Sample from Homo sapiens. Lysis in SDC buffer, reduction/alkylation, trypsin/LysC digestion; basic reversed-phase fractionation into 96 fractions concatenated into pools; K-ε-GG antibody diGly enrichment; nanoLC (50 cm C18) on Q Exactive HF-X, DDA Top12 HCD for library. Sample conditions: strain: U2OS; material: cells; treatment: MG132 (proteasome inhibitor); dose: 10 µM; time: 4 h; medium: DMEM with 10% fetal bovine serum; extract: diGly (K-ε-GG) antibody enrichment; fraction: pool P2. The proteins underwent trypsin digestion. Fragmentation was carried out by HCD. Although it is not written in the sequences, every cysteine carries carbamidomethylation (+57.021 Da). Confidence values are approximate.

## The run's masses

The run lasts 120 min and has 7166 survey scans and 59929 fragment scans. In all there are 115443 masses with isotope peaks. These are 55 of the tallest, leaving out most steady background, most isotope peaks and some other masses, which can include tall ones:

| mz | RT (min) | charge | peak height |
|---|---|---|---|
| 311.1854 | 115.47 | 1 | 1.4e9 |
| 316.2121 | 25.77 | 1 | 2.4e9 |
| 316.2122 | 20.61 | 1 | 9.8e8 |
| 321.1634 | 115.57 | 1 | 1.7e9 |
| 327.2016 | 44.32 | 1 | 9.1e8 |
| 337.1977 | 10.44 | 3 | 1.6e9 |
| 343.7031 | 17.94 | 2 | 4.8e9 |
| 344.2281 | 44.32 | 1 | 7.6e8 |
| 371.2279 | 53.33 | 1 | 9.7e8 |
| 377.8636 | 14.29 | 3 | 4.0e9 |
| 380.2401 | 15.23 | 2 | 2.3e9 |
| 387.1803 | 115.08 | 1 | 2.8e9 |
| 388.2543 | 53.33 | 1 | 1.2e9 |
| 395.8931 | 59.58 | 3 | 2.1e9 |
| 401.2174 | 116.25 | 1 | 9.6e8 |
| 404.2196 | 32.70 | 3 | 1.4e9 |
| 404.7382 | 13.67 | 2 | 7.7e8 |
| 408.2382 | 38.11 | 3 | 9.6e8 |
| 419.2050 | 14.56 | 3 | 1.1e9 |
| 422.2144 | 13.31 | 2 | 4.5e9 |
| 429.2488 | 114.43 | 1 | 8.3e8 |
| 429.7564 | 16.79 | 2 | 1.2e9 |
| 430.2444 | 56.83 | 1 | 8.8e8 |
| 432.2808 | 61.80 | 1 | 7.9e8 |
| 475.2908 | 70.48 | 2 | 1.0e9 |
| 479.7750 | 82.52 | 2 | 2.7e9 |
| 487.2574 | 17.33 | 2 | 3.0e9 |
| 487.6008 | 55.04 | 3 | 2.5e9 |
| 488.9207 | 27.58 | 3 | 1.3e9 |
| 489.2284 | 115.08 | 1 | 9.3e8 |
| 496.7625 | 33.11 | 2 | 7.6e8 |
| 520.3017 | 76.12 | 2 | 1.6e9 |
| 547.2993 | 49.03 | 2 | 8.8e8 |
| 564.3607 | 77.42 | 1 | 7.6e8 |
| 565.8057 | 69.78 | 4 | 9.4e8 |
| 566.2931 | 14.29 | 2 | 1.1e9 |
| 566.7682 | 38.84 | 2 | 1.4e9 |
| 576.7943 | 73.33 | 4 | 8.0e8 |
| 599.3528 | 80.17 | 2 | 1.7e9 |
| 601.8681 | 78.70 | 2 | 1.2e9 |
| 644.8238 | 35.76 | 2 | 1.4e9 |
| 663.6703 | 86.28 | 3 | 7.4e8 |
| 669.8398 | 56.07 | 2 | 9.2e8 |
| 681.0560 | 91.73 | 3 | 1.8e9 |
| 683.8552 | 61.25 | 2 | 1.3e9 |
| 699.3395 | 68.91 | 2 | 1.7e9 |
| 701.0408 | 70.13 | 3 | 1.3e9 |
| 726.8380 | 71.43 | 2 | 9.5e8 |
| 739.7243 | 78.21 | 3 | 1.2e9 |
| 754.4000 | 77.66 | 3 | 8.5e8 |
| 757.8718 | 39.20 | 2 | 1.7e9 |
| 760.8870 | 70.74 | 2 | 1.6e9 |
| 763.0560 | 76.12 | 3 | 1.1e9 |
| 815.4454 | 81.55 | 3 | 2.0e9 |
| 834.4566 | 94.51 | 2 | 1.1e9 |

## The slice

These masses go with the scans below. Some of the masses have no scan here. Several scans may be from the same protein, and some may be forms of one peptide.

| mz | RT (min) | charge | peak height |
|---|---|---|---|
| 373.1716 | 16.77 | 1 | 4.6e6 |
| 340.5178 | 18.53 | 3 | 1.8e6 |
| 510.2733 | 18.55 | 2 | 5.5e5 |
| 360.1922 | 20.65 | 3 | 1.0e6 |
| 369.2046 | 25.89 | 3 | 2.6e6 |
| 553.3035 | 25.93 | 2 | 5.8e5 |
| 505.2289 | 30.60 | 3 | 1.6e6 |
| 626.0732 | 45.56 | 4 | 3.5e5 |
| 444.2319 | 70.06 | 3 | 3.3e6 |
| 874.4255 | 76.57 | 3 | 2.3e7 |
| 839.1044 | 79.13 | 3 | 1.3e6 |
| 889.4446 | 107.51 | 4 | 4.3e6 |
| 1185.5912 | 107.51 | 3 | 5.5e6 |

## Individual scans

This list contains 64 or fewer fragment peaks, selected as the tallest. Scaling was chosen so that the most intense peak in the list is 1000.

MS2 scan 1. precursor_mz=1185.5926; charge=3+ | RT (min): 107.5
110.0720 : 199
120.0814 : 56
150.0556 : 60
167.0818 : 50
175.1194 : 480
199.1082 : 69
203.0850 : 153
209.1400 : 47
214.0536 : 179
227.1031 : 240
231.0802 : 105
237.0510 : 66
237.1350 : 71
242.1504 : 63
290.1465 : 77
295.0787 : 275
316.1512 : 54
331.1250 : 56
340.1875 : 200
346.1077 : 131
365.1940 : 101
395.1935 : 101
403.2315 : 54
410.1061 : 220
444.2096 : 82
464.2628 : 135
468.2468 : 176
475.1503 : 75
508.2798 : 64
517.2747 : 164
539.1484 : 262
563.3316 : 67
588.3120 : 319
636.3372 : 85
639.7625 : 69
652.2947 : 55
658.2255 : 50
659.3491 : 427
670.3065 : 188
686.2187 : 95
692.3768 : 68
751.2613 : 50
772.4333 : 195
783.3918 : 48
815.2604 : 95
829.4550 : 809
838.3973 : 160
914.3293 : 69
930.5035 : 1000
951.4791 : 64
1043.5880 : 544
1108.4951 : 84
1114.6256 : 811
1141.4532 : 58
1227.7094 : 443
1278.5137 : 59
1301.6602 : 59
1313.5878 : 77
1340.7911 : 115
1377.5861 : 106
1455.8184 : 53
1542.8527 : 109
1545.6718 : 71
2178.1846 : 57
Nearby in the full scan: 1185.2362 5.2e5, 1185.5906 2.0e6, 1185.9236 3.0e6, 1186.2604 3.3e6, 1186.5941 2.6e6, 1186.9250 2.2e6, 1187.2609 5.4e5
First choice: M[+15.9949]M[+15.9949]DEFEVNIHVPAPELQSDIIAITGLAANLDR, secure
Source protein: Vigilin (HDLBP, Q00341)
Fragment matches: 175.12 -> y_1, 290.15 -> y_2, 403.23 -> y_3, 517.27 -> y_4, 588.31 -> y_5, 659.35 -> y_6, 772.43 -> y_7, 829.46 -> y_8, 930.50 -> y_9, 1043.59 -> y_10, 1114.63 -> y_11, 1227.71 -> y_12, 1340.79 -> y_13, 1455.82 -> y_14, 1542.85 -> y_15, 2178.18 -> y_21, 295.08 -> b_2, 410.11 -> b_3, 539.15 -> b_4, 686.22 -> b_5, 815.26 -> b_6, 914.33 -> b_7, 1141.45 -> b_9, 1278.51 -> b_10, 639.76 -> b_10 2+, 1377.59 -> b_11, 1545.67 -> b_13, 231.08 -> b_2-CH4SO, 346.11 -> b_3-CH4SO, 475.15 -> b_4-CH4SO, 751.26 -> b_6-CH4SO, 1313.59 -> b_11-CH4SO, 658.23 -> a_5, 199.11 -> internal-PE-CO, 209.14 -> internal-HV-CO, 227.10 -> internal-PE, 237.14 -> internal-HV, 242.15 -> internal-LQ, 316.15 -> internal-SDI, 331.13 -> internal-QSD, 340.19 -> internal-PEL, 365.19 -> internal-NIH, 395.19 -> internal-PAPE, 444.21 -> internal-LQSD, 464.26 -> internal-VNIH, 468.25 -> internal-PELQ, 508.28 -> internal-PAPEL, 636.34 -> internal-PAPELQ, 670.31 -> internal-PELQSD, 110.07 -> H immonium, 120.08 -> F immonium

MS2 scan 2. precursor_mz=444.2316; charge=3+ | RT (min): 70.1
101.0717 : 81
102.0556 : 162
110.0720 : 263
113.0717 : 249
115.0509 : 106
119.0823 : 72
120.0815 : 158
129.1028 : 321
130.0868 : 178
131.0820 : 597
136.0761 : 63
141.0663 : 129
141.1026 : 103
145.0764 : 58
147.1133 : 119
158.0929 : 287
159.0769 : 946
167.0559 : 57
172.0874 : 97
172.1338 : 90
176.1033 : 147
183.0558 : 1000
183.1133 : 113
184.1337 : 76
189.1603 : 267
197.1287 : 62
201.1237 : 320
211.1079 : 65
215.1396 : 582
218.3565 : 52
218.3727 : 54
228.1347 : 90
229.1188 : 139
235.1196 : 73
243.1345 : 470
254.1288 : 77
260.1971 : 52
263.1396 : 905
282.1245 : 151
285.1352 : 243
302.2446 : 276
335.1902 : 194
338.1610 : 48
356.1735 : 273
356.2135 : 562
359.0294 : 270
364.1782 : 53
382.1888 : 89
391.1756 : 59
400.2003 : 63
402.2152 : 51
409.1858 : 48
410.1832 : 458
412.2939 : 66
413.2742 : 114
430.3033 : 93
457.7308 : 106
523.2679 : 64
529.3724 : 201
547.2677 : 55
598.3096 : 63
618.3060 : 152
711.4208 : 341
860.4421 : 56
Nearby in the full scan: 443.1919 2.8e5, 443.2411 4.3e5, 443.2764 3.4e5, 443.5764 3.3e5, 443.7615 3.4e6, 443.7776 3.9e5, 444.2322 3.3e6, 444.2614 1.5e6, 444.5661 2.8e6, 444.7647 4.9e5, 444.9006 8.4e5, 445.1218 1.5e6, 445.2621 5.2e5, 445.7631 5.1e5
First choice: LEVEK[+114.0429]AFHPF, secure
Source protein: Vigilin (HDLBP, Q00341)
Fragment matches: 263.14 -> y_2, 400.20 -> y_3, 547.27 -> y_4, 618.31 -> y_5, 860.44 -> y_6, 243.13 -> b_2, 382.19 -> y_3-H2O, 457.73 -> b_7-NH3 2+, 215.14 -> a_2, 356.17 -> internal-AFH, 598.31 -> internal-K[+114.0429]AFH, 102.06 -> E immonium, 110.07 -> H immonium, 120.08 -> F immonium

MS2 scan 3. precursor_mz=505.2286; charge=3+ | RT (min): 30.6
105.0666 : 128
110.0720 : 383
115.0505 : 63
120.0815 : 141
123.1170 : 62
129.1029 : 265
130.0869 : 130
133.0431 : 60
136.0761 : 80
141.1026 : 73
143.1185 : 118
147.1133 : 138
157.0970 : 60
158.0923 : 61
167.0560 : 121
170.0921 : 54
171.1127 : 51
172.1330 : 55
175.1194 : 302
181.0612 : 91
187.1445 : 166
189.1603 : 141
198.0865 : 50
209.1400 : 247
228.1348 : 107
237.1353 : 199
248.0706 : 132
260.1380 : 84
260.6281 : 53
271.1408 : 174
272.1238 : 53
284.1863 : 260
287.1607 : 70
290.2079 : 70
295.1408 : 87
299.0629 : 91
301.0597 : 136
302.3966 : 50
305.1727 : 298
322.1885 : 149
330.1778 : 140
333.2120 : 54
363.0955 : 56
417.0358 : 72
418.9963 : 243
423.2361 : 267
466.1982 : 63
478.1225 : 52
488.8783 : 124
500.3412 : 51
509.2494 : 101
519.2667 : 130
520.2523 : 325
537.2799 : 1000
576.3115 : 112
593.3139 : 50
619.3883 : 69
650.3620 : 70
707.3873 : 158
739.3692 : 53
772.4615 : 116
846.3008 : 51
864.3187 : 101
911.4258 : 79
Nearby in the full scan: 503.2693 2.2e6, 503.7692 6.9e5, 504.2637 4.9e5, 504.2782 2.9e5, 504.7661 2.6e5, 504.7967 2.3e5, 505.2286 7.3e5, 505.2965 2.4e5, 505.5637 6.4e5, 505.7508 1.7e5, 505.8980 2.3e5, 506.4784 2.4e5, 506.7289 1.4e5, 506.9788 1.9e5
First choice: SK[+114.0429]SCDDGLNTFR, secure
Source protein: Rho GTPase-activating protein 23 (ARHGAP23, Q9P227)
Fragment matches: 175.12 -> y_1, 322.19 -> y_2, 423.24 -> y_3, 537.28 -> y_4, 650.36 -> y_5, 707.39 -> y_6, 330.18 -> b_2, 864.32 -> b_7, 158.09 -> y_1-NH3, 519.27 -> y_4-H2O, 520.25 -> y_4-NH3, 260.14 -> y_4-H2O 2+, 260.63 -> y_4-NH3 2+, 846.30 -> b_7-H2O, 363.10 -> internal-SCD, 478.12 -> internal-SCDD, 120.08 -> F immonium, 133.04 -> C(cam) immonium

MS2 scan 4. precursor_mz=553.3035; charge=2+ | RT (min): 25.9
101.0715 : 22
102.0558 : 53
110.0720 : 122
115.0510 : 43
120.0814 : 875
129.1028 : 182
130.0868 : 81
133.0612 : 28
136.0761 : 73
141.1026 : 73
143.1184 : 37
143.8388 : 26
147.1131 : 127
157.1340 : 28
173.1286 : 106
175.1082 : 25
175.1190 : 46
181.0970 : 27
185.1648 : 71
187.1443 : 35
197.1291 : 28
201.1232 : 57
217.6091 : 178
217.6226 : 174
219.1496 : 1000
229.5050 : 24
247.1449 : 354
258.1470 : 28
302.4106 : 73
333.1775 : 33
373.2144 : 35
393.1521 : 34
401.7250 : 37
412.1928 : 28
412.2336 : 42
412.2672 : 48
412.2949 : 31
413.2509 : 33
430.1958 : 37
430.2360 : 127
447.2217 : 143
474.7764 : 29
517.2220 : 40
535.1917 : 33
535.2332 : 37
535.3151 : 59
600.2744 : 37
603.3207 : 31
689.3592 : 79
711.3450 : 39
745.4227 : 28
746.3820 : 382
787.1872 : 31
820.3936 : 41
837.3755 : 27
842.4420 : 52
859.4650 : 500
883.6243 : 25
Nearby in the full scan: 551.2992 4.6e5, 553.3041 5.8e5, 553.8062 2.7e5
First choice: FVIGK[+114.0429]NGEK, secure
Source protein: Vigilin (HDLBP, Q00341)
Fragment matches: 147.11 -> y_1, 333.18 -> y_3, 447.22 -> y_4, 689.36 -> y_5, 746.38 -> y_6, 859.47 -> y_7, 430.24 -> y_7 2+, 247.14 -> b_2, 129.10 -> y_1-H2O, 130.09 -> y_1-NH3, 258.15 -> y_2-H2O, 430.20 -> y_4-NH3, 842.44 -> y_7-NH3, 219.15 -> a_2, 413.25 -> internal-IGK[+114.0429], 102.06 -> E immonium, 120.08 -> F immonium

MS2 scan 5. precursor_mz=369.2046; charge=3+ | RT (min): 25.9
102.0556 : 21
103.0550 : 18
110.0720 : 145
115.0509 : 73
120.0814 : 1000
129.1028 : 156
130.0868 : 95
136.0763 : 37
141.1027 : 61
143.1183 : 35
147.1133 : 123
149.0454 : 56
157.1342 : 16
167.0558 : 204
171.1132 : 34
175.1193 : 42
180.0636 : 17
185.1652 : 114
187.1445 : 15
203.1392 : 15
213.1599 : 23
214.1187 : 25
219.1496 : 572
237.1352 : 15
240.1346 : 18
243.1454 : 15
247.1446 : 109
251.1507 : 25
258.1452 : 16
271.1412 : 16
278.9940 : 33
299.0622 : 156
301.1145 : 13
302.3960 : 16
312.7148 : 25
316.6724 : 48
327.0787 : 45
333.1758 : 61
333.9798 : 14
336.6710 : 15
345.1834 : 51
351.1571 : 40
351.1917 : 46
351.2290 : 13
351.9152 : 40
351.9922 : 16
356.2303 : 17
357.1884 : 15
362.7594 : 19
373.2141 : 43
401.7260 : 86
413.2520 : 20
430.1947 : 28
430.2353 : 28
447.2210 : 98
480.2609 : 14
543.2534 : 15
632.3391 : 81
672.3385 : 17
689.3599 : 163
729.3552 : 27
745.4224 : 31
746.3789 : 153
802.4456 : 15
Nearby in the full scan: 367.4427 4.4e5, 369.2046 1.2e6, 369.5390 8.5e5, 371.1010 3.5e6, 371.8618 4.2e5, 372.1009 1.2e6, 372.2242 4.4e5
The same neutral mass as scan 4, in a different charge state and at about the same time. Recurring here: scan 4's b_2, y_1, y_3, y_4, y_5, y_6 and y_7 2+.
First choice: FVIGK[+114.0429]NGEK, secure
Source protein: Vigilin (HDLBP, Q00341)
Fragment matches: 147.11 -> y_1, 333.18 -> y_3, 447.22 -> y_4, 689.36 -> y_5, 345.18 -> y_5 2+, 746.38 -> y_6, 430.24 -> y_7 2+, 247.14 -> b_2, 129.10 -> y_1-H2O, 130.09 -> y_1-NH3, 258.15 -> y_2-H2O, 430.19 -> y_4-NH3, 672.34 -> y_5-NH3, 336.67 -> y_5-NH3 2+, 729.36 -> y_6-NH3, 219.15 -> a_2, 143.12 -> internal-IG-CO, 171.11 -> internal-IG, 185.17 -> internal-VI-CO, 213.16 -> internal-VI, 301.11 -> internal-NGE, 357.19 -> internal-K[+114.0429]N, 413.25 -> internal-IGK[+114.0429], 543.25 -> internal-K[+114.0429]NGE, 102.06 -> E immonium, 120.08 -> F immonium

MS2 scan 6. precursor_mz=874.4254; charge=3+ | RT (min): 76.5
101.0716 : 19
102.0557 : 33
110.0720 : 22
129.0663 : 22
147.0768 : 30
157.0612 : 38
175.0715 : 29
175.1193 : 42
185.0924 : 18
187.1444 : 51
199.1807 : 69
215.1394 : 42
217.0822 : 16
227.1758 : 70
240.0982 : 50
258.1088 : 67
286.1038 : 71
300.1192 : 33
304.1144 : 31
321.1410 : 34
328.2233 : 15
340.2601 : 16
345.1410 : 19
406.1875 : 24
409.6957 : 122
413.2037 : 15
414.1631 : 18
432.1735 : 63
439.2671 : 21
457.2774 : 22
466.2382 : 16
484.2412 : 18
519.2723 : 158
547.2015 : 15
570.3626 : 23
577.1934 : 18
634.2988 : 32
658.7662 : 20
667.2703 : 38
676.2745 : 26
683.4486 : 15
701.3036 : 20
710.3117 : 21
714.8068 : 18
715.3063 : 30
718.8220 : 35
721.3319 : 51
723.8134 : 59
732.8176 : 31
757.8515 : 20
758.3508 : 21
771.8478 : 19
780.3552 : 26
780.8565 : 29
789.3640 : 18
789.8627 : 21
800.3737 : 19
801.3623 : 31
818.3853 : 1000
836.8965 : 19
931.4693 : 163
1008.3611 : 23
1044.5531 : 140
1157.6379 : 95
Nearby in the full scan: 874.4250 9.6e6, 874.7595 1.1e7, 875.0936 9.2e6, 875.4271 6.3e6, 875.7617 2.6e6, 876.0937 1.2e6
First choice: SSEQN[+0.9840]GM[+15.9949]EQK[+114.0429]TIILIPSDLACR, probable
Source protein: Hypoxia-inducible factor 1-alpha (HIF1A, Q16665)
Fragment matches: 175.12 -> y_1, 406.19 -> y_3, 519.27 -> y_4, 634.30 -> y_5, 721.33 -> y_6, 818.39 -> y_7, 409.70 -> y_7 2+, 931.47 -> y_8, 466.24 -> y_8 2+, 1044.55 -> y_9, 1157.64 -> y_10, 175.07 -> b_2, 304.11 -> b_3, 432.17 -> b_4, 547.20 -> b_5, 1008.36 -> b_9, 676.27 -> b_11 2+, 732.82 -> b_12 2+, 789.36 -> b_13 2+, 800.37 -> y_7-H2O, 801.36 -> y_7-NH3, 157.06 -> b_2-H2O, 286.10 -> b_3-H2O, 414.16 -> b_4-H2O, 667.27 -> b_11-H2O 2+, 723.81 -> b_12-H2O 2+, 780.36 -> b_13-H2O 2+, 836.90 -> b_14-H2O 2+, 147.08 -> a_2, 185.09 -> internal-PS, 187.14 -> internal-TI-CO, 199.18 -> internal-II-CO, 215.14 -> internal-TI, 217.08 -> internal-SE, 227.18 -> internal-II, 240.10 -> internal-EQ-H2O, 258.11 -> internal-EQ, 300.12 -> internal-PSD, 328.22 -> internal-TII, 340.26 -> internal-IIL, 345.14 -> internal-SEQ, 413.20 -> internal-IPSD, 439.27 -> internal-K[+114.0429]TI-H2O, 457.28 -> internal-K[+114.0429]TI, 484.24 -> internal-PSDLA, 570.36 -> internal-K[+114.0429]TII, 101.07 -> Q immonium, 102.06 -> E immonium, 780.86 -> b_13-H2O 2+ isotope, 789.86 -> b_13 2+ isotope

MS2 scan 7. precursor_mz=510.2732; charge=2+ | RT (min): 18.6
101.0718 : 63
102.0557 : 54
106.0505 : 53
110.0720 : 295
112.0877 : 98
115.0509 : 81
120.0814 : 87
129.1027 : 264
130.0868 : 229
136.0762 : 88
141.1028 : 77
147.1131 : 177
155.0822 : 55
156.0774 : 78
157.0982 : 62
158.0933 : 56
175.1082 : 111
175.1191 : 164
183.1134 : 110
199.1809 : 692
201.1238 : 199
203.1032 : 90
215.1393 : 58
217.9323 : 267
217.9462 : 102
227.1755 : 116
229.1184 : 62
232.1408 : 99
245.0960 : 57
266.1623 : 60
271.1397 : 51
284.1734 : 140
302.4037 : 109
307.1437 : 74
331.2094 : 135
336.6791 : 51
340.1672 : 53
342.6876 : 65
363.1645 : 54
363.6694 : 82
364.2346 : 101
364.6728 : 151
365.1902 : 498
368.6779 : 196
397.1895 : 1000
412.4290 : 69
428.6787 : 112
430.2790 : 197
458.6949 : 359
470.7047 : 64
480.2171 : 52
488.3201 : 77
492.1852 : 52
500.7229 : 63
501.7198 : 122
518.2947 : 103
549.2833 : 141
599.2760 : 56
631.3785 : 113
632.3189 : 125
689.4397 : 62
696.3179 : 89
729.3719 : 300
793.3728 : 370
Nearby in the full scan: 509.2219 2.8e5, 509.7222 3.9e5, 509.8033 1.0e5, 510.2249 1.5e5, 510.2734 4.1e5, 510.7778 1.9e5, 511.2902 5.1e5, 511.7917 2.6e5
First choice: LLPM[+15.9949]K[+114.0429]CK, probable
Source protein: Zinc finger and BTB domain-containing protein 38 (ZBTB38, Q8NAP3)
Fragment matches: 147.11 -> y_1, 307.14 -> y_2, 549.28 -> y_3, 696.32 -> y_4, 793.37 -> y_5, 397.19 -> y_5 2+, 227.18 -> b_2, 129.10 -> y_1-H2O, 130.09 -> y_1-NH3, 632.32 -> y_4-CH4SO, 729.37 -> y_5-CH4SO, 365.19 -> y_5-CH4SO 2+, 199.18 -> a_2

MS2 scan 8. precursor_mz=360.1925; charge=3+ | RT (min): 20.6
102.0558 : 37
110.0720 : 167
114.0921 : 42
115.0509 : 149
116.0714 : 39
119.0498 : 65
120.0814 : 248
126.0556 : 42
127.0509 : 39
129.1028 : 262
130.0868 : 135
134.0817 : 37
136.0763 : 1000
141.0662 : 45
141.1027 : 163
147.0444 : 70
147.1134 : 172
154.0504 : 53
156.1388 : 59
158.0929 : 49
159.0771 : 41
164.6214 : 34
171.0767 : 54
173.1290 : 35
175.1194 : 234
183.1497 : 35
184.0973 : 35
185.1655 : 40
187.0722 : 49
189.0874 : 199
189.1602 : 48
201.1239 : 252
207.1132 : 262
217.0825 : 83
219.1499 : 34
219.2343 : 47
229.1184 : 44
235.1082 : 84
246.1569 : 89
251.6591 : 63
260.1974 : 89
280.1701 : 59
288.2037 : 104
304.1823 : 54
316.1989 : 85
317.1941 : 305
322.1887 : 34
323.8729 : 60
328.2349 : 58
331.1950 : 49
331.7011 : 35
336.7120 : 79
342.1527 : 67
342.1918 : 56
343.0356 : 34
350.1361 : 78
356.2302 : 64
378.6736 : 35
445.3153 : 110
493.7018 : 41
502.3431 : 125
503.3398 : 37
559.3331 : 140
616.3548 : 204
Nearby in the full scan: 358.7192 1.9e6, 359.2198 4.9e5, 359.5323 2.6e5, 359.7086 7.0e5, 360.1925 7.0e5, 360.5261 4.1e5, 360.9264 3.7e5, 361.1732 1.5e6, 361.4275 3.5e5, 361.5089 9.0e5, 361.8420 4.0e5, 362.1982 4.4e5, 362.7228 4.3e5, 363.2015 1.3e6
First choice: YADLGK[+114.0429]AAR, secure
Source protein: Non-selective voltage-gated ion channel VDAC2 (VDAC2, P45880)
Fragment matches: 175.12 -> y_1, 246.16 -> y_2, 317.19 -> y_3, 559.33 -> y_4, 280.17 -> y_4 2+, 616.35 -> y_5, 235.11 -> b_2, 350.14 -> b_3, 158.09 -> y_1-NH3, 207.11 -> a_2, 136.08 -> Y immonium

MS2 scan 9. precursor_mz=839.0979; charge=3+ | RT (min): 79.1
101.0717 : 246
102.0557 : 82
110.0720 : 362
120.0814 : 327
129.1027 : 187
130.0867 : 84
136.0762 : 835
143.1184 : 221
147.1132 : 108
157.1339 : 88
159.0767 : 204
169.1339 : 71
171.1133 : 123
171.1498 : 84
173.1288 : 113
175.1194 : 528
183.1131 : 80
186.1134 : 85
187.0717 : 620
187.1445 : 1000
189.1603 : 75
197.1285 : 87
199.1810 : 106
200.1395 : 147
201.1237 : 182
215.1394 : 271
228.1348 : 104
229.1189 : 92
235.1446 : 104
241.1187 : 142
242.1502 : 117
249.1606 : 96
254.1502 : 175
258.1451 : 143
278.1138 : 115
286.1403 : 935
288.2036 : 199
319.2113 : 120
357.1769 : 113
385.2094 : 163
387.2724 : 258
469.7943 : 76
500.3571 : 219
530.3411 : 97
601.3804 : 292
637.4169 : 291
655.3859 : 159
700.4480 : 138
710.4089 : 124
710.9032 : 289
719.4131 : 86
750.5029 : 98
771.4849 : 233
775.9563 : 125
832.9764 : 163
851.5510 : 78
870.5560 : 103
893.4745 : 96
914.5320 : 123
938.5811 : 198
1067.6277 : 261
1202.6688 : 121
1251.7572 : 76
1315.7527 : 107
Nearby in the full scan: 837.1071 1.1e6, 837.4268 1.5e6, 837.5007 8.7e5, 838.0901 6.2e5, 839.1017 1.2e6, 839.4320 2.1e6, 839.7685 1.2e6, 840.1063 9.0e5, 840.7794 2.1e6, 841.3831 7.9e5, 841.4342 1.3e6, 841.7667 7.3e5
First choice: DAVVASEDQEGVIANM[+15.9949]VAVALK[+114.0429]R, secure
Source protein: SH3 domain and tetratricopeptide repeat-containing protein 1 (SH3TC1, Q8TE82)
Fragment matches: 175.12 -> y_1, 530.34 -> y_3, 601.38 -> y_4, 700.45 -> y_5, 771.48 -> y_6, 870.56 -> y_7, 1202.67 -> y_10, 1315.75 -> y_11, 187.07 -> b_2, 286.14 -> b_3, 385.21 -> b_4, 1067.63 -> y_9-CH4SO, 1251.76 -> y_11-CH4SO, 159.08 -> a_2, 258.15 -> a_3, 242.15 -> internal-AVA, 101.07 -> Q immonium, 102.06 -> E immonium

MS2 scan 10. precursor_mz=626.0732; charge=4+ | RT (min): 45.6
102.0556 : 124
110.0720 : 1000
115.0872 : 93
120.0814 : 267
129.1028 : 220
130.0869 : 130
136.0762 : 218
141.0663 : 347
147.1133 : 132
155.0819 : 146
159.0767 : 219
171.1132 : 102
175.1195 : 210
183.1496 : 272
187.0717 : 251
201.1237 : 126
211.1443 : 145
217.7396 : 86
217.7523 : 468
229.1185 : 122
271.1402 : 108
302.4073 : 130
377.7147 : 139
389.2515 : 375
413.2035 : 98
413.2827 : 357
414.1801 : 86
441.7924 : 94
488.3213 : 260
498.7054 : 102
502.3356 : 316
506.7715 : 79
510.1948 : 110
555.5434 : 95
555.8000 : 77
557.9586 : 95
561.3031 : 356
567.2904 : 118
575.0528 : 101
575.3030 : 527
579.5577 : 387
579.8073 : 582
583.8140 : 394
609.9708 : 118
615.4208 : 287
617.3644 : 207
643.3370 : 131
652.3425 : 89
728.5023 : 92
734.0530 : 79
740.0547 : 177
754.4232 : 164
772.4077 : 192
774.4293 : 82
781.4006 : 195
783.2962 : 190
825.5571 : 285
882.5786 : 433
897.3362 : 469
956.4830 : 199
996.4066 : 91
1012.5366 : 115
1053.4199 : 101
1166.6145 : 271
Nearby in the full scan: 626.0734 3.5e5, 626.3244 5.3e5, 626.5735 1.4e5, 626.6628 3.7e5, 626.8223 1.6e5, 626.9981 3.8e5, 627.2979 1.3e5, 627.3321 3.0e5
First choice: no reliable match

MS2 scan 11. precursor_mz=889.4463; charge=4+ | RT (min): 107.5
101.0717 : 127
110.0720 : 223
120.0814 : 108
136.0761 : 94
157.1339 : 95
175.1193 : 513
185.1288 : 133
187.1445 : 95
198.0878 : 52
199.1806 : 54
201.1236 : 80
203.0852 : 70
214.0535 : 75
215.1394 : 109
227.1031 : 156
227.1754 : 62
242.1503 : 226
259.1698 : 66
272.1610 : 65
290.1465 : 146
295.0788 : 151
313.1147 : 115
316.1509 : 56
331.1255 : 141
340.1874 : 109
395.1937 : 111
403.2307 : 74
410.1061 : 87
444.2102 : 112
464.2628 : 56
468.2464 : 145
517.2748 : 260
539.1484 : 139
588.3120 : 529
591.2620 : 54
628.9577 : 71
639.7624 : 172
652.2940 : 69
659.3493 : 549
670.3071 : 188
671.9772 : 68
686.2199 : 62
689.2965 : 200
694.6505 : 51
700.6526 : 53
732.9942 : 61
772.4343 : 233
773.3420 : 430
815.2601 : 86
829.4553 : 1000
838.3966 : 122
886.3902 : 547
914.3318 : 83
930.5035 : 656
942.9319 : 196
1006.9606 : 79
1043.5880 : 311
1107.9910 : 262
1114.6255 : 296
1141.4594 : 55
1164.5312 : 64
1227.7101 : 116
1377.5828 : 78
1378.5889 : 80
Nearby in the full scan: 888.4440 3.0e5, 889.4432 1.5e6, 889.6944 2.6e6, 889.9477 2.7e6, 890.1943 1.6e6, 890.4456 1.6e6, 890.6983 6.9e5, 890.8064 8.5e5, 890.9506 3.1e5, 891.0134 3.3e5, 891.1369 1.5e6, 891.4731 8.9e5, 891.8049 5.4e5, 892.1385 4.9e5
The same neutral mass as scan 1, at another charge and at about the same time. The peaks in common include scan 1's y_5, y_6, y_7, y_8, y_9, y_10, y_11 and y_12.
First choice: M[+15.9949]M[+15.9949]DEFEVNIHVPAPELQSDIIAITGLAANLDR, secure
Source protein: Vigilin (HDLBP, Q00341)
Fragment matches: 175.12 -> y_1, 290.15 -> y_2, 403.23 -> y_3, 517.27 -> y_4, 588.31 -> y_5, 659.35 -> y_6, 772.43 -> y_7, 829.46 -> y_8, 930.50 -> y_9, 1043.59 -> y_10, 1114.63 -> y_11, 1227.71 -> y_12, 295.08 -> b_2, 410.11 -> b_3, 539.15 -> b_4, 686.22 -> b_5, 815.26 -> b_6, 914.33 -> b_7, 1141.46 -> b_9, 639.76 -> b_10 2+, 1377.58 -> b_11, 689.30 -> b_11 2+, 773.34 -> b_13 2+, 886.39 -> b_15 2+, 942.93 -> b_16 2+, 1006.96 -> b_17 2+, 1107.99 -> b_19 2+, 1164.53 -> b_20 2+, 157.13 -> internal-IA-CO, 185.13 -> internal-IA, 187.14 -> internal-IT-CO, 199.18 -> internal-II-CO, 215.14 -> internal-IT, 227.10 -> internal-PE, 227.18 -> internal-II, 242.15 -> internal-LQ, 272.16 -> internal-ITG, 313.11 -> internal-QSD-H2O, 316.15 -> internal-SDI, 331.13 -> internal-QSD, 340.19 -> internal-PEL, 395.19 -> internal-PAPE, 444.21 -> internal-LQSD, 464.26 -> internal-VNIH, 468.25 -> internal-PELQ, 670.31 -> internal-PELQSD, 101.07 -> Q immonium, 110.07 -> H immonium, 120.08 -> F immonium, 1378.59 -> b_11 isotope

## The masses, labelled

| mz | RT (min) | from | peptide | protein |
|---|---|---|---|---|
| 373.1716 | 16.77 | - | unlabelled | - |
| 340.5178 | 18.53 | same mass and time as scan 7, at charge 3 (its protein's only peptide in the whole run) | LLPM[+15.9949]K[+114.0429]CK | ZBTB38 (rests on one peptide) |
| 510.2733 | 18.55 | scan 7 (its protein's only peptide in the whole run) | LLPM[+15.9949]K[+114.0429]CK | ZBTB38 (rests on one peptide) |
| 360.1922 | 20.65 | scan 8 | YADLGK[+114.0429]AAR | VDAC2 |
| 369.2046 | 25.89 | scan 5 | FVIGK[+114.0429]NGEK | HDLBP |
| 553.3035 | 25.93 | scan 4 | FVIGK[+114.0429]NGEK | HDLBP |
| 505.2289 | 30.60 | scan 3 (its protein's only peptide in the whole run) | SK[+114.0429]SCDDGLNTFR | ARHGAP23 (rests on one peptide) |
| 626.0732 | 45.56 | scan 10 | unlabelled | - |
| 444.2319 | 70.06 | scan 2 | LEVEK[+114.0429]AFHPF | HDLBP |
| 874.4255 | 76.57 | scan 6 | SSEQN[+0.9840]GM[+15.9949]EQK[+114.0429]TIILIPSDLACR | HIF1A |
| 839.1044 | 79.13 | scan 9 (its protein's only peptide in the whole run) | DAVVASEDQEGVIANM[+15.9949]VAVALK[+114.0429]R | SH3TC1 (rests on one peptide) |
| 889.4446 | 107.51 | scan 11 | M[+15.9949]M[+15.9949]DEFEVNIHVPAPELQSDIIAITGLAANLDR | HDLBP |
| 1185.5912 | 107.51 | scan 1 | M[+15.9949]M[+15.9949]DEFEVNIHVPAPELQSDIIAITGLAANLDR | HDLBP |

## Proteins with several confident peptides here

- Scans 1, 2, 4, 5 and 11: 3 peptides of Vigilin (HDLBP, Q00341). These scans cover residues 164-172, 227-236 and 998-1029 of its 1268 residues.